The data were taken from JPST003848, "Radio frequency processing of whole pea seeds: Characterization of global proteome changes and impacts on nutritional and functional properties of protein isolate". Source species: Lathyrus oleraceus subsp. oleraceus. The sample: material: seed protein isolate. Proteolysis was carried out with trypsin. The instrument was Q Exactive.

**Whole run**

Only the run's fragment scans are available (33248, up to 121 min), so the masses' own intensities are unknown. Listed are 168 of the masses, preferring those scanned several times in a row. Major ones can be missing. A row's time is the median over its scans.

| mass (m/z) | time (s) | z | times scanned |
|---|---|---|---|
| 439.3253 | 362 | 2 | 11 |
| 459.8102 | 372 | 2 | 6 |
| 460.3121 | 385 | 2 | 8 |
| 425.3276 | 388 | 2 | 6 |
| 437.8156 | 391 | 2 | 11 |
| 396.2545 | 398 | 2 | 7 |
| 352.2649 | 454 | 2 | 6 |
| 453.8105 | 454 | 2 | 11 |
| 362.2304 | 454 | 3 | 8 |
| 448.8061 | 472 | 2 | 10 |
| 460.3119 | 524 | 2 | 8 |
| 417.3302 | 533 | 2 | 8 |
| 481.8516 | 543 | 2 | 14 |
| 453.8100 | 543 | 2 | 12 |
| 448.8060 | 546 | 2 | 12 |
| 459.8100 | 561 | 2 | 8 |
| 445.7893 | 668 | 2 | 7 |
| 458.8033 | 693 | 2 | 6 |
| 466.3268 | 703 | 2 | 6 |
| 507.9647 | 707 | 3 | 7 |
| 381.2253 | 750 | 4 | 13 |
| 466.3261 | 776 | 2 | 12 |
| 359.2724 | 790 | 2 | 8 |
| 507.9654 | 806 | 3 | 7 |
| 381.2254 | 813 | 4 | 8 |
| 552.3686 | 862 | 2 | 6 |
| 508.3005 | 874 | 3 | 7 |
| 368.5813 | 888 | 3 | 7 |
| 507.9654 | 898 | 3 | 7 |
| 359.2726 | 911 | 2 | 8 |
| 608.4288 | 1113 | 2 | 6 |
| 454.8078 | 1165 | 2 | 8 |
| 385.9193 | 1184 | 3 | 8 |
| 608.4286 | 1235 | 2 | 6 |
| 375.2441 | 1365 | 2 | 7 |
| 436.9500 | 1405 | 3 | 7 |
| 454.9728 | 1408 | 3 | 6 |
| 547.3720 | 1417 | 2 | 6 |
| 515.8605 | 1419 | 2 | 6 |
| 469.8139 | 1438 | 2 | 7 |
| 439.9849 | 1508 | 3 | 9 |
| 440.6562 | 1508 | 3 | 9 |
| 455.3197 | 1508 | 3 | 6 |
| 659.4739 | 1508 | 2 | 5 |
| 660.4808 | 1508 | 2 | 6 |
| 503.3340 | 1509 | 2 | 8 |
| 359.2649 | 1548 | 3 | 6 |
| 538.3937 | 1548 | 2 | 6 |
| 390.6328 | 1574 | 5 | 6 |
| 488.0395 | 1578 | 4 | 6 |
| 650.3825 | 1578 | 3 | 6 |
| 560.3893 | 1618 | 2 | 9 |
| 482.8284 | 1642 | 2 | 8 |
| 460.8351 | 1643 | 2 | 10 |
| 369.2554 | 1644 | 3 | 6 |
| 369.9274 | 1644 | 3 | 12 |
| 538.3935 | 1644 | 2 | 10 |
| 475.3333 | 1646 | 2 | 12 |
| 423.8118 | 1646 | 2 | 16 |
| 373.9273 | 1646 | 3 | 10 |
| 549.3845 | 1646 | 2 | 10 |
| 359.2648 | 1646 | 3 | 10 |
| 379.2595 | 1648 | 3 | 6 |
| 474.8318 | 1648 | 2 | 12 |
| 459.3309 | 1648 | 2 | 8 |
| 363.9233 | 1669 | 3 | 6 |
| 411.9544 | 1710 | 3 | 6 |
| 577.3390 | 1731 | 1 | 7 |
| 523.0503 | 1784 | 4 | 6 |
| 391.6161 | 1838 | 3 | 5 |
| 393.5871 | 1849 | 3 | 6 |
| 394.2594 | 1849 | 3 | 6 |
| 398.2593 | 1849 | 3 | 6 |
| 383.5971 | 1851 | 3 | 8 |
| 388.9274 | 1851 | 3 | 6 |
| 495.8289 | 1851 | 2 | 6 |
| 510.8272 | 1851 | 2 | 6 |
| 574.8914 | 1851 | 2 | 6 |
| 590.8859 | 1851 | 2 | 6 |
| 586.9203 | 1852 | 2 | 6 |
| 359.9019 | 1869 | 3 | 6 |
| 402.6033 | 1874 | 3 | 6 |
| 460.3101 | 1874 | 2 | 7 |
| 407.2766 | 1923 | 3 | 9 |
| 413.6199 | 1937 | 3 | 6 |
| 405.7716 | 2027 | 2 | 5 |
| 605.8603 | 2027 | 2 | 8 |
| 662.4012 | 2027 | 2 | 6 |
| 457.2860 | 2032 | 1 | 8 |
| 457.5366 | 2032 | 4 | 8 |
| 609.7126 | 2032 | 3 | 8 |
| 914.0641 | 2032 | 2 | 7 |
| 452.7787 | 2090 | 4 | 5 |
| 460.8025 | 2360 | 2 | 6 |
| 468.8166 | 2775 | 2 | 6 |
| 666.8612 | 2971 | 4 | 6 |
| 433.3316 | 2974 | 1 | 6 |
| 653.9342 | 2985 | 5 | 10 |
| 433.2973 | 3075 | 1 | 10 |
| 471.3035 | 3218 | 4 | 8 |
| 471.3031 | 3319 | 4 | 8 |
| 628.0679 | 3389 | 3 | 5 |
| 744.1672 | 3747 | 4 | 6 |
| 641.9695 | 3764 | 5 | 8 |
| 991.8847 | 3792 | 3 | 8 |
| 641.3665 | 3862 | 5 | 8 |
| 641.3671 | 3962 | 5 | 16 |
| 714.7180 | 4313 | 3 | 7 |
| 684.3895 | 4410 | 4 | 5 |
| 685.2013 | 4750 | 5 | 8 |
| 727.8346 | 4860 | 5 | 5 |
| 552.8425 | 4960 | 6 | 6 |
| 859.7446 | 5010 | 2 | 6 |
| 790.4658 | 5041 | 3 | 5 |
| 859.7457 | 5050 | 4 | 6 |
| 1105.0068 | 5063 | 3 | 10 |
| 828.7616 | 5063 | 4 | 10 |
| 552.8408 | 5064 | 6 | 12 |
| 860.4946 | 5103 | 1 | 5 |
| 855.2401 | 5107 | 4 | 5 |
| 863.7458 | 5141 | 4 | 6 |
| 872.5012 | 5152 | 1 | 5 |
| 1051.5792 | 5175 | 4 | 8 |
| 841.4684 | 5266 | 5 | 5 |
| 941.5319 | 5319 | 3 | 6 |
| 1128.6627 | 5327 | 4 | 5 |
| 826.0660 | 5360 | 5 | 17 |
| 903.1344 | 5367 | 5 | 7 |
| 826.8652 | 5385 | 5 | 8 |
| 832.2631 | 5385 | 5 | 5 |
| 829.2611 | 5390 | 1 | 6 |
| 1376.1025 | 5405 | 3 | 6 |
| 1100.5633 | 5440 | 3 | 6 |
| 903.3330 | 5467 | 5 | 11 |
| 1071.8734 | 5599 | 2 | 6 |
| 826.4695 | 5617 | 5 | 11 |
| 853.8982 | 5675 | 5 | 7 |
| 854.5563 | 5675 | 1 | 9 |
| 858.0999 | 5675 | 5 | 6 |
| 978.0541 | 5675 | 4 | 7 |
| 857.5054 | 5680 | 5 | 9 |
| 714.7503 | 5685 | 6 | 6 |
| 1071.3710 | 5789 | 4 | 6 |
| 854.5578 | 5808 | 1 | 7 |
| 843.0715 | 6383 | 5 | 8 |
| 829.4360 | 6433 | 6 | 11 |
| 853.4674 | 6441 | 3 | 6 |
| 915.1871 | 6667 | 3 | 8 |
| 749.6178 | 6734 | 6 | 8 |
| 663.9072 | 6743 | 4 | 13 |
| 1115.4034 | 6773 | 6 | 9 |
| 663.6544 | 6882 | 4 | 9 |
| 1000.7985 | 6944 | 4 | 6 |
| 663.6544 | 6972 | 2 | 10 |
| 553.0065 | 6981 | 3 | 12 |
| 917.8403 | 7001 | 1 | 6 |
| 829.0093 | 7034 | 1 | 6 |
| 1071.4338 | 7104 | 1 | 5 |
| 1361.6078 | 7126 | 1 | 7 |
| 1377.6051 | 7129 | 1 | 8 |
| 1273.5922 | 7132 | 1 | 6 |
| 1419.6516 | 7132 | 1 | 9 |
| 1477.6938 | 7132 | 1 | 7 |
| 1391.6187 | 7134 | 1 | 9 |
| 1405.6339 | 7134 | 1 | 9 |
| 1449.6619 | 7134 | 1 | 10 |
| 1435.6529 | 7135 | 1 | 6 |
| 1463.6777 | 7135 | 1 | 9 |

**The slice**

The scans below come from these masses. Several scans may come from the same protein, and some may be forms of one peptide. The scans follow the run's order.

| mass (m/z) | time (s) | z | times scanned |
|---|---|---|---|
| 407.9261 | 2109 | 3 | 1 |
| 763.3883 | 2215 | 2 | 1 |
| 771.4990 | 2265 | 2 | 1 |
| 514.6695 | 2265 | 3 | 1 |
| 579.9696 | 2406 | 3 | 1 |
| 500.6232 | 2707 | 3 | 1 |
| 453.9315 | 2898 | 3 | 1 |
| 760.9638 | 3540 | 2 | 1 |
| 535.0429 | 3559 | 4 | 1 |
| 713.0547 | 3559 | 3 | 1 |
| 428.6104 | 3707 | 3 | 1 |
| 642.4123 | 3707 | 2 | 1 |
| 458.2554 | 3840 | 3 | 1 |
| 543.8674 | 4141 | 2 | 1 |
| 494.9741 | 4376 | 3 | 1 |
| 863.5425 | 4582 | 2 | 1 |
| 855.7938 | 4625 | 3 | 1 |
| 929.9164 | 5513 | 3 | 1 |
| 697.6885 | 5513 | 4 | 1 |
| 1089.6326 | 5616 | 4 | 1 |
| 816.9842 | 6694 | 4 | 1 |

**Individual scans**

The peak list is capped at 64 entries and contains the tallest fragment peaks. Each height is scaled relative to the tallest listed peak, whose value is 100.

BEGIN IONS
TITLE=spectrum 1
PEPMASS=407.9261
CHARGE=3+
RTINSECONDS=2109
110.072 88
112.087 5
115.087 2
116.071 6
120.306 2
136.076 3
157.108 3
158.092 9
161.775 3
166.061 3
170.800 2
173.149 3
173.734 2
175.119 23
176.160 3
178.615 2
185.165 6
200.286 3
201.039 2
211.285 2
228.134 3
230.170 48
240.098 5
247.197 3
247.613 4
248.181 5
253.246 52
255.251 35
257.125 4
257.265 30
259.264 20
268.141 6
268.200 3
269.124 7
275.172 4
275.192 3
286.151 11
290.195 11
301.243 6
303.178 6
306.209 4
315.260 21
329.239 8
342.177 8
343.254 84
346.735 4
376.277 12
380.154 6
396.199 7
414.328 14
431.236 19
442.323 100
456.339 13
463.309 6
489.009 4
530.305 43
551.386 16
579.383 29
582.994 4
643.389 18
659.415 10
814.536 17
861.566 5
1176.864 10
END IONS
Potential peptides:
- [TMT6plex]-LVHLVQQR: 0.99
Fragment assignments: imm H = 110.072; imm R-NH3 = 112.087; y_1-H2O+ = 157.108; y_1-NH3+ = 158.092; y_1+ = 175.119; internal VQ = 228.134; intact tag = 230.170; internal QQ = 257.125; y_2-NH3+ = 286.151; b_3++ = 290.195; y_2+ = 303.178; a_1+ = 315.260; b_1+ = 343.254; b_4++ = 346.735; a_2+ = 414.328; y_3+ = 431.236; b_2+ = 442.323; y_4+ = 530.305; a_3+ = 551.386; b_3+ = 579.383; y_5+ = 643.389

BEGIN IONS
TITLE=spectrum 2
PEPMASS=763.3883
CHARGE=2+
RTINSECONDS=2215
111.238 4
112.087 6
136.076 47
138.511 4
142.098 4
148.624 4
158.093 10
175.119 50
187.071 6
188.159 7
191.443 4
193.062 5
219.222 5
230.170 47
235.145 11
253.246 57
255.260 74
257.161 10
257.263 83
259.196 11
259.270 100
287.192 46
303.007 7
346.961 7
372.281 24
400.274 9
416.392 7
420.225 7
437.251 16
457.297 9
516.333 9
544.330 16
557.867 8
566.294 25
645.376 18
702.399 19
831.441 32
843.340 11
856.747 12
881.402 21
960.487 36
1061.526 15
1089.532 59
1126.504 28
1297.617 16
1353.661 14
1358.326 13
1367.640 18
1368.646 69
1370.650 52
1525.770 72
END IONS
Potential peptides:
- [TMT6plex]-GIGSTGEEEYVR: 0.99
Fragment assignments: imm R-NH3 = 112.087; imm Y = 136.076; y_1-NH3+ = 158.093; y_1+ = 175.119; intact tag = 230.170; y_2-NH3+ = 257.161; a_1+ = 259.196; b_1+ = 287.192; a_2+ = 372.281; b_2+ = 400.274; y_3-NH3+ = 420.225; y_3+ = 437.251; b_3+ = 457.297; a_4+ = 516.333; b_4+ = 544.330; y_4+ = 566.294; b_5+ = 645.376; b_6+ = 702.399; b_7+ = 831.441; y_7+ = 881.402; b_8+ = 960.487; a_9+ = 1061.526; b_9+ = 1089.532; y_10+ = 1126.504; precursor+ = 1525.770

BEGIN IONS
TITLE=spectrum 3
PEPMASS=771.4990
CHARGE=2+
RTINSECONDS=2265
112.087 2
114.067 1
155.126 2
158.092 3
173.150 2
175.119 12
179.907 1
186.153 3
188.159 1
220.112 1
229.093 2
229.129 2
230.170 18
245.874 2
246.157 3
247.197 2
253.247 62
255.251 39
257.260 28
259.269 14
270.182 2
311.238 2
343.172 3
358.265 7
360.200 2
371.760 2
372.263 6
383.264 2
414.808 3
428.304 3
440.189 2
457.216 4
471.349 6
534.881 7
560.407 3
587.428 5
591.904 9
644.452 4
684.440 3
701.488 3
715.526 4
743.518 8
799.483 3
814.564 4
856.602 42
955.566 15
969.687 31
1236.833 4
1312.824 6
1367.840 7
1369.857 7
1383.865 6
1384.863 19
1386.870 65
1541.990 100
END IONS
Potential peptides:
- [TMT6plex]-K[TMT6plex]GVLIVNNAR: 0.99
Fragment assignments: imm R-NH3 = 112.087; y_1-NH3+ = 158.092; y_1+ = 175.119; y_2-NH3+ = 229.129; intact tag = 230.170; y_2+ = 246.157; internal GVL = 270.182; y_3-NH3+ = 343.172; y_3+ = 360.200; internal GVLI = 383.264; y_4-NH3+ = 457.216; b_6++ = 534.881; b_1+ = 587.428; b_7++ = 591.904; b_2+ = 644.452; b_9++ = 684.440; a_3+ = 715.526; b_3+ = 743.518; y_7+ = 799.483; b_4+ = 856.602; y_9+ = 955.566; b_5+ = 969.687; precursor+ = 1541.990

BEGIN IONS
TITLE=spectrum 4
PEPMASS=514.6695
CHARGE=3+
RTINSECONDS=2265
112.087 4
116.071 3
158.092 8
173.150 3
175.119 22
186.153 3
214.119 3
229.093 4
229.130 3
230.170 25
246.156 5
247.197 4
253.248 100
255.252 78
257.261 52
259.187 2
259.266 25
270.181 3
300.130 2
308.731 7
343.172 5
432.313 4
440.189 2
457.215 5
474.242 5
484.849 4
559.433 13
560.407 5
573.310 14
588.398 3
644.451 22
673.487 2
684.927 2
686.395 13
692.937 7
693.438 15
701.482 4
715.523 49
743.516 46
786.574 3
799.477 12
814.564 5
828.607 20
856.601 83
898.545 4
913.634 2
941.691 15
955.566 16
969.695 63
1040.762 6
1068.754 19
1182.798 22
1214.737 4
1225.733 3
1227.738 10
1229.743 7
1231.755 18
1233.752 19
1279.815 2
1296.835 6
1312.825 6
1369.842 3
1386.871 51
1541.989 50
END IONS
The same neutral mass as scan 3, at another charge and at about the same time. Recurring here: that scan's b_2+, b_3+, b_4+, b_5+, y_1+, y_2+, y_7+ and y_9+.
Potential peptides:
- [TMT6plex]-K[TMT6plex]GVLIVNNAR: 0.99
Fragment assignments: imm R-NH3 = 112.087; y_1-NH3+ = 158.092; y_1+ = 175.119; internal VN = 214.119; internal NN = 229.093; y_2-NH3+ = 229.130; intact tag = 230.170; y_2+ = 246.156; internal GVL = 270.181; internal NNA = 300.130; y_3-NH3+ = 343.172; y_4-NH3+ = 457.215; y_4+ = 474.242; a_1+ = 559.433; y_5+ = 573.310; b_2+ = 644.451; y_6+ = 686.395; a_3+ = 715.523; b_3+ = 743.516; y_7+ = 799.477; a_4+ = 828.607; b_4+ = 856.601; y_8+ = 898.545; a_5+ = 941.691; y_9+ = 955.566; b_5+ = 969.695; a_6+ = 1040.762; b_6+ = 1068.754; b_7+ = 1182.798; b_8-NH3+ = 1279.815; b_8+ = 1296.835; precursor+ = 1541.989

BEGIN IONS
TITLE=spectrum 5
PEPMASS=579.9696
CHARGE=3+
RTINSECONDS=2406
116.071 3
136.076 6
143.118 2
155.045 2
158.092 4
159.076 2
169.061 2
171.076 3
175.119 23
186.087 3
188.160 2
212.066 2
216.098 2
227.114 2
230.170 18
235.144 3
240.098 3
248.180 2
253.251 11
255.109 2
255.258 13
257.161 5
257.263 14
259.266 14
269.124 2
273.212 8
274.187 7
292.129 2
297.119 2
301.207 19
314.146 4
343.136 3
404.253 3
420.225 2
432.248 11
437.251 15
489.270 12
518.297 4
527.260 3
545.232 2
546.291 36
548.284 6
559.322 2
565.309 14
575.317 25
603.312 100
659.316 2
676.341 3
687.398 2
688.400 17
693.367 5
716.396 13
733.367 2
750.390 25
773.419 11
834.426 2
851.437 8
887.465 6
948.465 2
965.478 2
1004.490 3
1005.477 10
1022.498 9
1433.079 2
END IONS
Potential peptides:
- [TMT6plex]-AMGGGIGNTGQQYVR: 0.99
Fragment assignments: imm Y = 136.076; y_1-NH3+ = 158.092; internal TG = 159.076; y_1+ = 175.119; internal GQ = 186.087; internal NT = 216.098; intact tag = 230.170; y_2-NH3+ = 257.161; a_1+ = 273.212; y_2+ = 274.187; internal QY = 292.129; b_1+ = 301.207; internal GQQ = 314.146; a_2+ = 404.253; y_3-NH3+ = 420.225; b_2+ = 432.248; y_3+ = 437.251; b_3+ = 489.270; a_4+ = 518.297; b_4+ = 546.291; y_4-NH3+ = 548.284; y_4+ = 565.309; a_5+ = 575.317; b_5+ = 603.312; y_5-NH3+ = 676.341; a_6+ = 688.400; y_5+ = 693.367; b_6+ = 716.396; y_6-NH3+ = 733.367; y_6+ = 750.390; b_7+ = 773.419; y_7+ = 851.437; b_8+ = 887.465; y_8+ = 965.478; y_9-H2O+ = 1004.490; y_9-NH3+ = 1005.477; y_9+ = 1022.498

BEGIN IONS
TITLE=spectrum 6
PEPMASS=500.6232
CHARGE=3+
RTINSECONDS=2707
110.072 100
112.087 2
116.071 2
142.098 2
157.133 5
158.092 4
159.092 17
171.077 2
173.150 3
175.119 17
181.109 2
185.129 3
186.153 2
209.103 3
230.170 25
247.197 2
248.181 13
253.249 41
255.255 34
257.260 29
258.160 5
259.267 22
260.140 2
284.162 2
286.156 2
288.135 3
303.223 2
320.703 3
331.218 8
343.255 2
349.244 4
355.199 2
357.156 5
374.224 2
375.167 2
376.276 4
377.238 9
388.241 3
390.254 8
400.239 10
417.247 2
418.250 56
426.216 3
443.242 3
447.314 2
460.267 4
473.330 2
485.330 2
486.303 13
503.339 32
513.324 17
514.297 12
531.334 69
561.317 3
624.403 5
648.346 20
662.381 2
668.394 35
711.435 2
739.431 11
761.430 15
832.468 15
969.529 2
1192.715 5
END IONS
Potential peptides:
- [TMT6plex]-TSIHAISTWVR: 0.99
Fragment assignments: imm H = 110.072; imm R-NH3 = 112.087; internal AI-CO = 157.133; y_1-NH3+ = 158.092; imm W = 159.092; y_1+ = 175.119; internal HA-CO = 181.109; internal AI = 185.129; internal HA = 209.103; intact tag = 230.170; internal WV-CO = 258.160; internal TW-CO = 260.140; internal WV = 286.156; internal TW = 288.135; a_1+ = 303.223; b_1+ = 331.218; internal STW-H2O = 357.156; internal STW = 375.167; a_2+ = 390.254; b_2-H2O+ = 400.239; b_2+ = 418.250; y_3-NH3+ = 443.242; y_3+ = 460.267; a_3+ = 503.339; b_3-H2O+ = 513.324; b_3+ = 531.334; y_4+ = 561.317; y_5+ = 648.346; b_4+ = 668.394; a_5+ = 711.435; b_5+ = 739.431; y_6+ = 761.430; y_7+ = 832.468; y_8+ = 969.529

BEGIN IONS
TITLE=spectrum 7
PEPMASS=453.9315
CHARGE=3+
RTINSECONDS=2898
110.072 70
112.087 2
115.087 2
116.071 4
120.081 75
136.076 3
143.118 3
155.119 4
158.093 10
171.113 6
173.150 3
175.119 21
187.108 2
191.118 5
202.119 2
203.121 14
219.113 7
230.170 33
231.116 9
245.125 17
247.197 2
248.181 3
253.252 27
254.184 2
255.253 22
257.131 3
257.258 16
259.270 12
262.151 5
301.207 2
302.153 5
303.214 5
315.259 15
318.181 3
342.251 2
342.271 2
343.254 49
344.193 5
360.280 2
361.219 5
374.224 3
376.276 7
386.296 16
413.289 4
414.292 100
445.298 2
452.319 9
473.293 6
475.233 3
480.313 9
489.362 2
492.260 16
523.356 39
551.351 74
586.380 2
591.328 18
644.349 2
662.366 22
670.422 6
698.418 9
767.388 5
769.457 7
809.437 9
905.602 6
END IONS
Potential peptides:
- [TMT6plex]-LAHFAVMVSR: 0.99
Fragment assignments: imm H = 110.072; imm R-NH3 = 112.087; imm F = 120.081; internal AV-CO = 143.118; y_1-NH3+ = 158.093; internal AV = 171.113; y_1+ = 175.119; internal VS = 187.108; internal FA-CO = 191.118; internal VM-CO = 203.121; internal FA = 219.113; intact tag = 230.170; internal VM = 231.116; y_2-NH3+ = 245.125; y_2+ = 262.151; internal AVM = 302.153; a_1+ = 315.259; internal FAV = 318.181; b_1+ = 343.254; y_3-NH3+ = 344.193; y_3+ = 361.219; a_2+ = 386.296; b_2+ = 414.292; y_4-NH3+ = 475.233; y_4+ = 492.260; a_3+ = 523.356; b_3+ = 551.351; y_5+ = 591.328; y_6-H2O+ = 644.349; y_6+ = 662.366; a_4+ = 670.422; b_4+ = 698.418; b_5+ = 769.457; y_7+ = 809.437

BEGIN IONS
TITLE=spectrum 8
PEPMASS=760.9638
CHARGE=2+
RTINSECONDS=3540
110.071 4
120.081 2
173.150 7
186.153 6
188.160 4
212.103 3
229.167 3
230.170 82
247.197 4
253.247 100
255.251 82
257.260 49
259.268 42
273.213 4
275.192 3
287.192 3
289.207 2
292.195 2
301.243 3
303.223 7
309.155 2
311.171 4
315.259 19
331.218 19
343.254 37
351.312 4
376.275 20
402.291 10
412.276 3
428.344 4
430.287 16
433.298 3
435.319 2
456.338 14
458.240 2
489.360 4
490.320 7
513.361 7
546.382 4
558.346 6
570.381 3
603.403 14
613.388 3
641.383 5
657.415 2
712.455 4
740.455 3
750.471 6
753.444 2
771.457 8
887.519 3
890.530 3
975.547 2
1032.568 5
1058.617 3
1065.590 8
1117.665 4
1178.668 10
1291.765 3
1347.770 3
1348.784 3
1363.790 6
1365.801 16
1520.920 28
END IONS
Potential peptides:
- [TMT6plex]-LIGGSNFGGIK[TMT6plex]: 0.99
Fragment assignments: imm F = 120.081; intact tag = 230.170; a_1+ = 315.259; b_1+ = 343.254; y_1+ = 376.275; a_2+ = 428.344; b_2+ = 456.338; y_2+ = 489.360; b_3+ = 513.361; y_3+ = 546.382; b_4+ = 570.381; y_4+ = 603.403; b_5+ = 657.415; y_5+ = 750.471; b_6-H2O+ = 753.444; b_6+ = 771.457; b_8+ = 975.547; b_9+ = 1032.568; y_9+ = 1065.590; y_10+ = 1178.668; precursor+ = 1520.920

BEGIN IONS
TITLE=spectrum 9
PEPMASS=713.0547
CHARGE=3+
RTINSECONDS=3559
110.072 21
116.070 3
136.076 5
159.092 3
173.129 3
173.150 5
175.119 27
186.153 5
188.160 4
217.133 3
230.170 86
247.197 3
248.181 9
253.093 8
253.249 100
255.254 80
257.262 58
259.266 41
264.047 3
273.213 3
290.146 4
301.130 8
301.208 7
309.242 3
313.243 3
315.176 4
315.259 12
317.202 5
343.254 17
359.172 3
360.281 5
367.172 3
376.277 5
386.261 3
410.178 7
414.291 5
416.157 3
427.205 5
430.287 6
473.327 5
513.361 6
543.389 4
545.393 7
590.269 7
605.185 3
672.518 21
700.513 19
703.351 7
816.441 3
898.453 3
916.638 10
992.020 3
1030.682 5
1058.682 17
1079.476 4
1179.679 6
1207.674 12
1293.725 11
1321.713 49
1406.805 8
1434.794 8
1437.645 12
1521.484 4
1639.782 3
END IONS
Potential peptides:
- [+229.1629]-LK[+229.1629]PFNC[+45.9877]NLLYHDR: 0.90
Fragment assignments: imm H = 110.072; imm Y = 136.076; y_1+ = 175.119; intact tag = 230.170; y_2+ = 290.146; a_1+ = 315.259; b_1+ = 343.254; internal PFN = 359.172; y_3-NH3+ = 410.178; internal YHD = 416.157; y_3+ = 427.205; y_4+ = 590.269; a_2+ = 672.518; b_2+ = 700.513; y_5+ = 703.351; y_6+ = 816.441; a_5+ = 1030.682; b_5+ = 1058.682; y_8+ = 1079.476; a_6+ = 1179.679; b_6+ = 1207.674; a_7+ = 1293.725; b_7+ = 1321.713; a_8+ = 1406.805; b_8+ = 1434.794; y_11+ = 1437.645

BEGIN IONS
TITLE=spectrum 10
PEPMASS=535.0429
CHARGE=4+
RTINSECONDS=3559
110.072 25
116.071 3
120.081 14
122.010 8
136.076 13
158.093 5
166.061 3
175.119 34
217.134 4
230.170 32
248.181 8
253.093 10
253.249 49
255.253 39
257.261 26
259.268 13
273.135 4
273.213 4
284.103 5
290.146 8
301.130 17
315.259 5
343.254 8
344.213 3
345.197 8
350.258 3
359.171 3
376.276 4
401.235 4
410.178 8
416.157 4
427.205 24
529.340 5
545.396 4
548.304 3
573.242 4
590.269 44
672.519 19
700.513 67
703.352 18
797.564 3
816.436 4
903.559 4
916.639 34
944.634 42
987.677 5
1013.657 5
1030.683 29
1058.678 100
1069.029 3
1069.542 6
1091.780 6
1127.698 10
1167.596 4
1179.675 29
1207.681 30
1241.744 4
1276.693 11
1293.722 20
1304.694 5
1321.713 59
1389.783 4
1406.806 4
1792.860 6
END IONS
Same neutral mass as scan 9, in a different charge state and at about the same time. The peaks in common include scan 9's b_6+, b_7+, y_1+, y_2+, y_3+, y_4+, y_5+ and y_6+.
Potential peptides:
- [+229.1629]-LK[+229.1629]PFNC[+45.9877]NLLYHDR: 0.90
Fragment assignments: imm H = 110.072; imm F = 120.081; imm Y = 136.076; y_1-NH3+ = 158.093; y_1+ = 175.119; intact tag = 230.170; internal HD = 253.093; internal YH-CO = 273.135; y_2+ = 290.146; internal YH = 301.130; a_1+ = 315.259; b_1+ = 343.254; internal PFN = 359.171; y_3-NH3+ = 410.178; internal YHD = 416.157; y_3+ = 427.205; y_4-NH3+ = 573.242; y_4+ = 590.269; a_2+ = 672.519; b_2+ = 700.513; y_5+ = 703.352; b_3+ = 797.564; y_6+ = 816.436; a_4+ = 916.639; b_4+ = 944.634; a_5+ = 1030.683; b_5+ = 1058.678; a_6+ = 1179.675; b_6+ = 1207.681; a_7+ = 1293.722; b_7-NH3+ = 1304.694; b_7+ = 1321.713

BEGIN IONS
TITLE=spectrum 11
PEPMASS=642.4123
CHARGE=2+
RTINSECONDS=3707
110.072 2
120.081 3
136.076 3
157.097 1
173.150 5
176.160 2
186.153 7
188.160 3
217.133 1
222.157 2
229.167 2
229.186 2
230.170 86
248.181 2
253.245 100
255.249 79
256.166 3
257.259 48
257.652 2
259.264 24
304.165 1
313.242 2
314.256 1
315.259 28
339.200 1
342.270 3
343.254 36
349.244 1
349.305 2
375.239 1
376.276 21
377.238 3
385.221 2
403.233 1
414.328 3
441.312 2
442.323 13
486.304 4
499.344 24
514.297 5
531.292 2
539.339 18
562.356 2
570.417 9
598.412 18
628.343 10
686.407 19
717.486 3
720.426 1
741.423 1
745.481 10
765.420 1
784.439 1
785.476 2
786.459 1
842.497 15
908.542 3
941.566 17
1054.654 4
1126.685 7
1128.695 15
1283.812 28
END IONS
Potential peptides:
- [TMT6plex]-IVGVFYK[TMT6plex]: 0.99
Fragment assignments: imm F = 120.081; imm Y = 136.076; intact tag = 230.170; internal VGV = 256.166; internal GVF = 304.165; a_1+ = 315.259; b_1+ = 343.254; y_1+ = 376.276; internal VGVF = 403.233; a_2+ = 414.328; b_2+ = 442.323; b_3+ = 499.344; y_2+ = 539.339; a_4+ = 570.417; b_4+ = 598.412; y_3+ = 686.407; a_5+ = 717.486; b_5+ = 745.481; y_4+ = 785.476; y_5+ = 842.497; b_6+ = 908.542; y_6+ = 941.566; precursor+ = 1283.812

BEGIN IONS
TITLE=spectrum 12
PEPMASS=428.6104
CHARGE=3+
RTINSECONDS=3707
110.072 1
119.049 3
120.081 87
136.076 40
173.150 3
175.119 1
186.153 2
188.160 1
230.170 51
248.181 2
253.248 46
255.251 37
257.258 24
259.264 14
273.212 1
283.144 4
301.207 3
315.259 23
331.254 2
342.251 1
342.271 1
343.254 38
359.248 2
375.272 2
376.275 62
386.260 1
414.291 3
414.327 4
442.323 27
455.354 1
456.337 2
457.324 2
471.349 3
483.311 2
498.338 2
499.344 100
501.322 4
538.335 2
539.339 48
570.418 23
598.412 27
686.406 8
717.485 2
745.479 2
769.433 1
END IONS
Same neutral mass as scan 11, in a different charge state and at about the same time. The peaks in common include scan 11's b_1+, b_2+, b_3+, b_4+, b_5+, y_1+, y_2+ and y_3+.
Potential peptides:
- [TMT6plex]-IVGVFYK[TMT6plex]: 0.99
Fragment assignments: imm F = 120.081; imm Y = 136.076; intact tag = 230.170; a_1+ = 315.259; b_1+ = 343.254; y_1-NH3+ = 359.248; y_1+ = 376.275; a_2+ = 414.327; b_2+ = 442.323; a_3+ = 471.349; b_3+ = 499.344; y_2+ = 539.339; a_4+ = 570.418; b_4+ = 598.412; y_3+ = 686.406; a_5+ = 717.485; b_5+ = 745.479

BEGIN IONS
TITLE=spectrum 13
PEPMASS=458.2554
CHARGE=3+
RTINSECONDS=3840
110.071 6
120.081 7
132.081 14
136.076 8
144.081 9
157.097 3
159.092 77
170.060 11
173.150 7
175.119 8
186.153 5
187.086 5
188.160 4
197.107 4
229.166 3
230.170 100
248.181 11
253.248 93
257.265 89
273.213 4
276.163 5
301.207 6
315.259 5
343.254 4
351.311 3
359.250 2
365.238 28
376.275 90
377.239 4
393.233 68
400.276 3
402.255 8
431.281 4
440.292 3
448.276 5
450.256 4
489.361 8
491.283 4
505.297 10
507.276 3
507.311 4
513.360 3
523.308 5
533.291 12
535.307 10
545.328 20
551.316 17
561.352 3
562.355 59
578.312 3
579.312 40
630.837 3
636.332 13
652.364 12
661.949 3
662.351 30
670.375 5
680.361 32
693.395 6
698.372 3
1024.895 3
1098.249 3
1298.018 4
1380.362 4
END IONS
Potential peptides: none found

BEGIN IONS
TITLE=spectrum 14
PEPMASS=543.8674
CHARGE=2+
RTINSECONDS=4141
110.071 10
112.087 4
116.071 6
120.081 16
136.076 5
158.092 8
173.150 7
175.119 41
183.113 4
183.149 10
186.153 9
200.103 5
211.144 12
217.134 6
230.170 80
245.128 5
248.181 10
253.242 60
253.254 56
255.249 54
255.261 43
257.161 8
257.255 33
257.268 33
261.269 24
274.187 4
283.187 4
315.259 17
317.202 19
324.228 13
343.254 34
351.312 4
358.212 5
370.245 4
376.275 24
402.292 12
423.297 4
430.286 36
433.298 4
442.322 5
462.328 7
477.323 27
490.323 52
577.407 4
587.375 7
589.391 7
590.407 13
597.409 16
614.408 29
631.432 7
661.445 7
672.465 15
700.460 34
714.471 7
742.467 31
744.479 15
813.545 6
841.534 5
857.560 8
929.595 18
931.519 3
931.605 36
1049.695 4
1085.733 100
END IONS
Potential peptides:
- [TMT6plex]-LFPIIVR: 0.98
Fragment assignments: imm R-NH3 = 112.087; imm F = 120.081; y_1-NH3+ = 158.092; y_1+ = 175.119; intact tag = 230.170; y_2-NH3+ = 257.161; y_2+ = 274.187; a_1+ = 315.259; internal PII = 324.228; b_1+ = 343.254; internal FPI = 358.212; y_3-NH3+ = 370.245; internal PIIV = 423.297; a_2+ = 462.328; b_2+ = 490.323; b_3+ = 587.375; y_5+ = 597.409; a_4+ = 672.465; b_4+ = 700.460; y_6+ = 744.479; b_5+ = 813.545

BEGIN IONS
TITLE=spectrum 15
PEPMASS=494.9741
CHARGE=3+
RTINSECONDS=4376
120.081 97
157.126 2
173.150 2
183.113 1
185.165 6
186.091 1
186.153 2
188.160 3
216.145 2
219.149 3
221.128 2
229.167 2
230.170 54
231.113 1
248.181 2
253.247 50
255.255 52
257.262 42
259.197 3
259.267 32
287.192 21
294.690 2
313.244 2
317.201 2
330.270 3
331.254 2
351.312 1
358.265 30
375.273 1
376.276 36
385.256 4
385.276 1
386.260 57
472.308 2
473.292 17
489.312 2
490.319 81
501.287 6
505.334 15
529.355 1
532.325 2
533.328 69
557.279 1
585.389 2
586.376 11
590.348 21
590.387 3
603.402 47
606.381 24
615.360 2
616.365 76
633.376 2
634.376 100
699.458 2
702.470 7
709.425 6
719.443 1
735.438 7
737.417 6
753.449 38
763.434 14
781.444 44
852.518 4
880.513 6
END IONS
Potential peptides:
- [TMT6plex]-GVFTFVLNK[TMT6plex]: 0.99
Fragment assignments: imm F = 120.081; intact tag = 230.170; a_1+ = 259.197; b_1+ = 287.192; a_2+ = 358.265; y_1+ = 376.276; b_2+ = 386.260; y_2-H2O+ = 472.308; y_2-NH3+ = 473.292; y_2+ = 490.319; a_3+ = 505.334; b_3+ = 533.328; y_3-H2O+ = 585.389; y_3-NH3+ = 586.376; y_8-NH3++ = 590.348; y_3+ = 603.402; a_4+ = 606.381; b_4-H2O+ = 616.365; b_4+ = 634.376; y_4+ = 702.470; a_5+ = 753.449; b_5-H2O+ = 763.434; b_5+ = 781.444; a_6+ = 852.518; b_6+ = 880.513

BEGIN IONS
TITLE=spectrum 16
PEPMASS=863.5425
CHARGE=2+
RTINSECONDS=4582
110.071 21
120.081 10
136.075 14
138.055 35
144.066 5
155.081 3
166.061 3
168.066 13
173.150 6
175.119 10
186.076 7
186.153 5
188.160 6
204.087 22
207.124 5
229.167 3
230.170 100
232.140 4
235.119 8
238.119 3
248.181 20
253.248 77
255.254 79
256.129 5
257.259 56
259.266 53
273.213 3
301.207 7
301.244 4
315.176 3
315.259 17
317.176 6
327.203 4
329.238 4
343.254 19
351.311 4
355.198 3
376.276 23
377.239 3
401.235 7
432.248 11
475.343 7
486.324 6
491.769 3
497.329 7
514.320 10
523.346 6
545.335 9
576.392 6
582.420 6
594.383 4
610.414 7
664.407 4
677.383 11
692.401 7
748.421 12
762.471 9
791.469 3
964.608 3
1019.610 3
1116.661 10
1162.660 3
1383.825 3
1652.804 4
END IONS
Potential peptides:
- [TMT6plex]-LPGIPSAVWTVK[TMT6plex]: 0.90
Fragment assignments: intact tag = 230.170; a_1+ = 315.259; b_1+ = 343.254; y_1+ = 376.276; y_2+ = 475.343; b_3+ = 497.329; y_3+ = 576.392; a_4+ = 582.420; b_4+ = 610.414; y_4+ = 762.471; b_8+ = 964.608; y_7+ = 1019.610; y_8+ = 1116.661; y_11+ = 1383.825

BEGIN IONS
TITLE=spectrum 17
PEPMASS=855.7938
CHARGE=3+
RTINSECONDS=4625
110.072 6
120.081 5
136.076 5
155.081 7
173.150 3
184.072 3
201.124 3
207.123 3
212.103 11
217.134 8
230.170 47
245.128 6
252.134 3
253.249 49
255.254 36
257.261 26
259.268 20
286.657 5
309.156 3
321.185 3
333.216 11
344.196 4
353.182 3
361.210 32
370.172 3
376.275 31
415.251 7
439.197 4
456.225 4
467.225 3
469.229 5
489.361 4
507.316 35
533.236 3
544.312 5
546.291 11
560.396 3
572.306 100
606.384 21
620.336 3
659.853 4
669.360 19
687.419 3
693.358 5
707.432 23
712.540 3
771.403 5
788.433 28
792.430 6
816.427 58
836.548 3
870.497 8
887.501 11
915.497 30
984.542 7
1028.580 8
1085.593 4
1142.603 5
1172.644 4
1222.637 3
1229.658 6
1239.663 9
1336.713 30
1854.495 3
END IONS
Potential peptides:
- [TMT6plex]-MPNPFVIGSGPPGTNYTVMK[TMT6plex]: 0.99
Fragment assignments: imm F = 120.081; imm Y = 136.076; internal GP = 155.081; internal TV = 201.124; internal PN = 212.103; internal PF-CO = 217.134; intact tag = 230.170; internal PF = 245.128; internal GPP = 252.134; internal PNP = 309.156; a_1+ = 333.216; internal PFV = 344.196; internal PPGT = 353.182; b_1+ = 361.210; internal PGTN = 370.172; y_1+ = 376.275; internal PNPF = 456.225; internal PPGTN = 467.225; y_2+ = 507.316; internal PGTNY = 533.236; a_3+ = 544.312; b_3+ = 572.306; y_3+ = 606.384; y_9++ = 620.336; y_10-H2O++ = 659.853; b_4+ = 669.360; y_4+ = 707.432; a_5+ = 788.433; b_5+ = 816.427; y_5+ = 870.497; a_6+ = 887.501; b_6+ = 915.497; y_6+ = 984.542; b_7+ = 1028.580; b_8+ = 1085.593; y_8+ = 1142.603; b_9+ = 1172.644; y_9-NH3+ = 1222.637; b_10+ = 1229.658; y_9+ = 1239.663; y_10+ = 1336.713

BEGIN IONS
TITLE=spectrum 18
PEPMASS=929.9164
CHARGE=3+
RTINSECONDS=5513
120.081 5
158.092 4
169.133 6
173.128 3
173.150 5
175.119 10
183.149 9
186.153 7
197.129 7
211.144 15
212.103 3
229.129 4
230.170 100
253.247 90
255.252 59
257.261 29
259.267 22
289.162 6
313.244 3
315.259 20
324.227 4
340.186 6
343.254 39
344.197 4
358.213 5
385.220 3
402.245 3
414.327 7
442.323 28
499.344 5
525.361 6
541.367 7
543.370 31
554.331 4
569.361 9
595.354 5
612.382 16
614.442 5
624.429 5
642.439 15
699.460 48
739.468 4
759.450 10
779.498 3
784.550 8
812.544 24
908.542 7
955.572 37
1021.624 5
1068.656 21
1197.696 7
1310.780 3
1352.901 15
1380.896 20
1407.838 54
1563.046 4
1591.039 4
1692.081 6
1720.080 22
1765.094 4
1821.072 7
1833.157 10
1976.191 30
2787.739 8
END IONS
Potential peptides:
- [TMT6plex]-LVTVGLPNK[TMT6plex]PLELPVFPLIGGR: 0.99
Fragment assignments: imm F = 120.081; y_1-NH3+ = 158.092; internal PV-CO = 169.133; y_1+ = 175.119; internal LP-CO = 183.149; internal PV = 197.129; internal LP = 211.144; internal PN = 212.103; intact tag = 230.170; y_3+ = 289.162; a_1+ = 315.259; internal PLI = 324.227; internal PLE = 340.186; b_1+ = 343.254; internal PVF = 344.197; internal FPL = 358.213; y_4-NH3+ = 385.220; y_4+ = 402.245; a_2+ = 414.327; b_2+ = 442.323; b_3-H2O+ = 525.361; b_3+ = 543.370; internal PVFPL = 554.331; internal PNK[TMT6plex] = 569.361; y_6-NH3+ = 595.354; y_6+ = 612.382; a_4+ = 614.442; b_4-H2O+ = 624.429; b_4+ = 642.439; b_5+ = 699.460; y_7+ = 759.450; internal PNK[TMT6plex]PL = 779.498; a_6+ = 784.550; b_6+ = 812.544; internal PNK[TMT6plex]PLE = 908.542; y_9+ = 955.572; y_10+ = 1068.656; y_11+ = 1197.696; y_12+ = 1310.780; a_9+ = 1352.901; b_9+ = 1380.896; y_13+ = 1407.838; a_11+ = 1563.046; b_11+ = 1591.039; a_12+ = 1692.081; b_12+ = 1720.080; y_14+ = 1765.094; b_13+ = 1833.157; y_16+ = 1976.191; precursor+ = 2787.739

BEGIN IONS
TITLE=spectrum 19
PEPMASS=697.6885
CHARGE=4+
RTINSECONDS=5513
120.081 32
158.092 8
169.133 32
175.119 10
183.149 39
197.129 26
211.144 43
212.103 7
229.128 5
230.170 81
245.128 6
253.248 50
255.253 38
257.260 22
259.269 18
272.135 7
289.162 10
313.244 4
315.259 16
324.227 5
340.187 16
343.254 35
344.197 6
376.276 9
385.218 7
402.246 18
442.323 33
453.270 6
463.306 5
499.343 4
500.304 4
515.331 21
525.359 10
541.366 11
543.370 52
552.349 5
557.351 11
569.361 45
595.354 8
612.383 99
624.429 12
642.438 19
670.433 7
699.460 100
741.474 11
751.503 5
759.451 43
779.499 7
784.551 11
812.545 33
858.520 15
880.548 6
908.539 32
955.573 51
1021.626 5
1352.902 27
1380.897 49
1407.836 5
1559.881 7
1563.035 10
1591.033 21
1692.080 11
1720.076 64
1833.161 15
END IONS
The same neutral mass as scan 18, in a different charge state and at about the same time. The peaks in common include that scan's b_13+, y_1+, y_3+, y_4+, y_6+, y_7+, y_9+ and y_13+.
Potential peptides:
- [TMT6plex]-LVTVGLPNK[TMT6plex]PLELPVFPLIGGR: 0.99
Fragment assignments: imm F = 120.081; y_1-NH3+ = 158.092; internal PV-CO = 169.133; y_1+ = 175.119; internal LP-CO = 183.149; internal PV = 197.129; internal LP = 211.144; internal PN = 212.103; intact tag = 230.170; internal FP = 245.128; y_3-NH3+ = 272.135; y_3+ = 289.162; a_1+ = 315.259; internal PLI = 324.227; internal PLE = 340.187; b_1+ = 343.254; internal PVF = 344.197; y_4-NH3+ = 385.218; y_4+ = 402.246; b_2+ = 442.323; internal PLEL = 453.270; y_5+ = 515.331; b_3-H2O+ = 525.359; b_3+ = 543.370; internal PNK[TMT6plex] = 569.361; y_6-NH3+ = 595.354; y_6+ = 612.383; b_4-H2O+ = 624.429; b_4+ = 642.438; b_5+ = 699.460; y_7+ = 759.451; internal PNK[TMT6plex]PL = 779.499; a_6+ = 784.551; b_6+ = 812.545; y_8+ = 858.520; internal PNK[TMT6plex]PLE = 908.539; y_9+ = 955.573; a_9+ = 1352.902; b_9+ = 1380.897; y_13+ = 1407.836; a_11+ = 1563.035; b_11+ = 1591.033; a_12+ = 1692.080; b_12+ = 1720.076; b_13+ = 1833.161

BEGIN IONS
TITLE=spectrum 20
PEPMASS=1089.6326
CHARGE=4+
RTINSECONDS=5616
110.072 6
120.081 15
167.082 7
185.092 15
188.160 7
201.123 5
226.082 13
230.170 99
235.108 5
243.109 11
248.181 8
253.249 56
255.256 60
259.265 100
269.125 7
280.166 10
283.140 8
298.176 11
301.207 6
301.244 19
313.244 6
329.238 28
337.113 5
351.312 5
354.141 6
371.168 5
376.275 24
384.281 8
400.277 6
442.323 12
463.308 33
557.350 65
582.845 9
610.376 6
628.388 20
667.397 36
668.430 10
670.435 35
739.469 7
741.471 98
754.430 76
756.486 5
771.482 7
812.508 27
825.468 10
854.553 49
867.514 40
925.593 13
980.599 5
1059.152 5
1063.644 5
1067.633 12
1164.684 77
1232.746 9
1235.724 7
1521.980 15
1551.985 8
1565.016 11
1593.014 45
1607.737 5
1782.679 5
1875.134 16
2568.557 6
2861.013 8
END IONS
Potential peptides: unknown

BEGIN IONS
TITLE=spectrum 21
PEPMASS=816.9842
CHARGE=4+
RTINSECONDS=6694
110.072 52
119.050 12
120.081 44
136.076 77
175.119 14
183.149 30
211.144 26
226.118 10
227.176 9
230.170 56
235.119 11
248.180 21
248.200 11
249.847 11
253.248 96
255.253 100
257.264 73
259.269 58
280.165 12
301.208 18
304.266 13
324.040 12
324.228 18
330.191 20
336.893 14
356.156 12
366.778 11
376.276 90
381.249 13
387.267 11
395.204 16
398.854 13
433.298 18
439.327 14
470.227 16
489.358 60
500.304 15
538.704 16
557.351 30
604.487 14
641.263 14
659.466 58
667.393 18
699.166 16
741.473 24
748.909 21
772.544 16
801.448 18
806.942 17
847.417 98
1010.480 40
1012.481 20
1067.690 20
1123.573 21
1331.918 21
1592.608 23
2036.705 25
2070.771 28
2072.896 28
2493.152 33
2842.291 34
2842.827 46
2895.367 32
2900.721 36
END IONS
Potential peptides:
- [TMT6plex]-AAAGTMDYIIDTISAVHPLLPLLGLLK[TMT6plex]: 0.90
Fragment assignments: imm H = 110.072; imm Y = 136.076; intact tag = 230.170; b_1+ = 301.208; internal PLL = 324.228; y_1+ = 376.276; internal PLLG = 381.249; internal SAVH = 395.204; y_2+ = 489.358; b_4+ = 500.304; y_4+ = 659.466; y_5+ = 772.544; b_7+ = 847.417; b_8+ = 1010.480; b_9+ = 1123.573

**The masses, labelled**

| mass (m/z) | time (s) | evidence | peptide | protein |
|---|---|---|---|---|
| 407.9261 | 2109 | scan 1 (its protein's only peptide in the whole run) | [TMT6plex]-LVHLVQQR | Electron transfer flavoprotein subunit alpha (A0A9D4VPB1) (rests on one peptide) |
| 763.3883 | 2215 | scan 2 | [TMT6plex]-GIGSTGEEEYVR | Dehydrin (A0A9D4YMF5) |
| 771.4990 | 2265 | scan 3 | [TMT6plex]-K[TMT6plex]GVLIVNNAR | Formate dehydrogenase, mitochondrial (A0A9D5BF11) |
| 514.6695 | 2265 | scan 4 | [TMT6plex]-K[TMT6plex]GVLIVNNAR | Formate dehydrogenase, mitochondrial (A0A9D5BF11) |
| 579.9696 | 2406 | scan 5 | [TMT6plex]-AMGGGIGNTGQQYVR | Dehydrin (A0A9D4YMF5) |
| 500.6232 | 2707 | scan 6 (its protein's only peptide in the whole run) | [TMT6plex]-TSIHAISTWVR | ER lumen protein retaining receptor (A0A9D4VRB7) (rests on one peptide) |
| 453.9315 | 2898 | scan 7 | [TMT6plex]-LAHFAVMVSR | 26S proteasome non-ATPase regulatory subunit 13 B (A0A9D4YEL6) |
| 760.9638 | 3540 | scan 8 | [TMT6plex]-LIGGSNFGGIK[TMT6plex] | Cinnamoyl-Coa reductase (A0A9D4VK91) |
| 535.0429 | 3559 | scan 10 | [+229.1629]-LK[+229.1629]PFNC[+45.9877]NLLYHDR | Formate dehydrogenase, mitochondrial (A0A9D5BF11) |
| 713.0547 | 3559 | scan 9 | [+229.1629]-LK[+229.1629]PFNC[+45.9877]NLLYHDR | Formate dehydrogenase, mitochondrial (A0A9D5BF11) |
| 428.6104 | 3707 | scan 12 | [TMT6plex]-IVGVFYK[TMT6plex] | Formate dehydrogenase, mitochondrial (A0A9D5BF11) |
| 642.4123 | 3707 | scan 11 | [TMT6plex]-IVGVFYK[TMT6plex] | Formate dehydrogenase, mitochondrial (A0A9D5BF11) |
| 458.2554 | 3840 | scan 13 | unknown | - |
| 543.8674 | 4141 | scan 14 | [TMT6plex]-LFPIIVR | DNA damage-binding protein 1 (A0A9D5AB44) |
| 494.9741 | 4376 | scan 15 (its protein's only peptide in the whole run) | [TMT6plex]-GVFTFVLNK[TMT6plex] | 60S acidic ribosomal protein P3 (A0A9D4ZW65) (rests on one peptide) |
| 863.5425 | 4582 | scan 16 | [TMT6plex]-LPGIPSAVWTVK[TMT6plex] | DNA damage-binding protein 1 (A0A9D5AB44) |
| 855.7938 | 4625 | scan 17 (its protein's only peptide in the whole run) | [TMT6plex]-MPNPFVIGSGPPGTNYTVMK[TMT6plex] | dihydropyrimidine dehydrogenase (NADP(+)) (A0A9D4YPW3) (rests on one peptide) |
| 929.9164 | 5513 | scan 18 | [TMT6plex]-LVTVGLPNK[TMT6plex]PLELPVFPLIGGR | Cinnamoyl-Coa reductase (A0A9D4VK91) |
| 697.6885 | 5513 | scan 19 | [TMT6plex]-LVTVGLPNK[TMT6plex]PLELPVFPLIGGR | Cinnamoyl-Coa reductase (A0A9D4VK91) |
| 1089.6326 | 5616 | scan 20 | unknown | - |
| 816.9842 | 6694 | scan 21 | [TMT6plex]-AAAGTMDYIIDTISAVHPLLPLLGLLK[TMT6plex] | Cinnamoyl-Coa reductase (A0A9D4VK91) |

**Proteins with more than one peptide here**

- Scans 2 and 5: 2 peptides of Dehydrin (KIW84_011009, A0A9D4YMF5). These scans cover residues 243-257 and 287-298 of its 324 residues.
- Scans 3, 4, 9, 10, 11 and 12: 3 peptides of Formate dehydrogenase, mitochondrial (KIW84_011478, A0A9D5BF11). These scans cover residues 30-36, 208-220 and 273-282 of its 376 residues.
- Scans 8, 18, 19 and 21: 3 peptides of Cinnamoyl-Coa reductase (KIW84_071326, A0A9D4VK91). These scans cover residues 242-268, 273-294 and 296-306 of its 359 residues.
- Scans 14 and 16: 2 peptides of DNA damage-binding protein 1 (KIW84_066389, A0A9D5AB44). These scans cover residues 450-461 and 696-702 of its 1214 residues.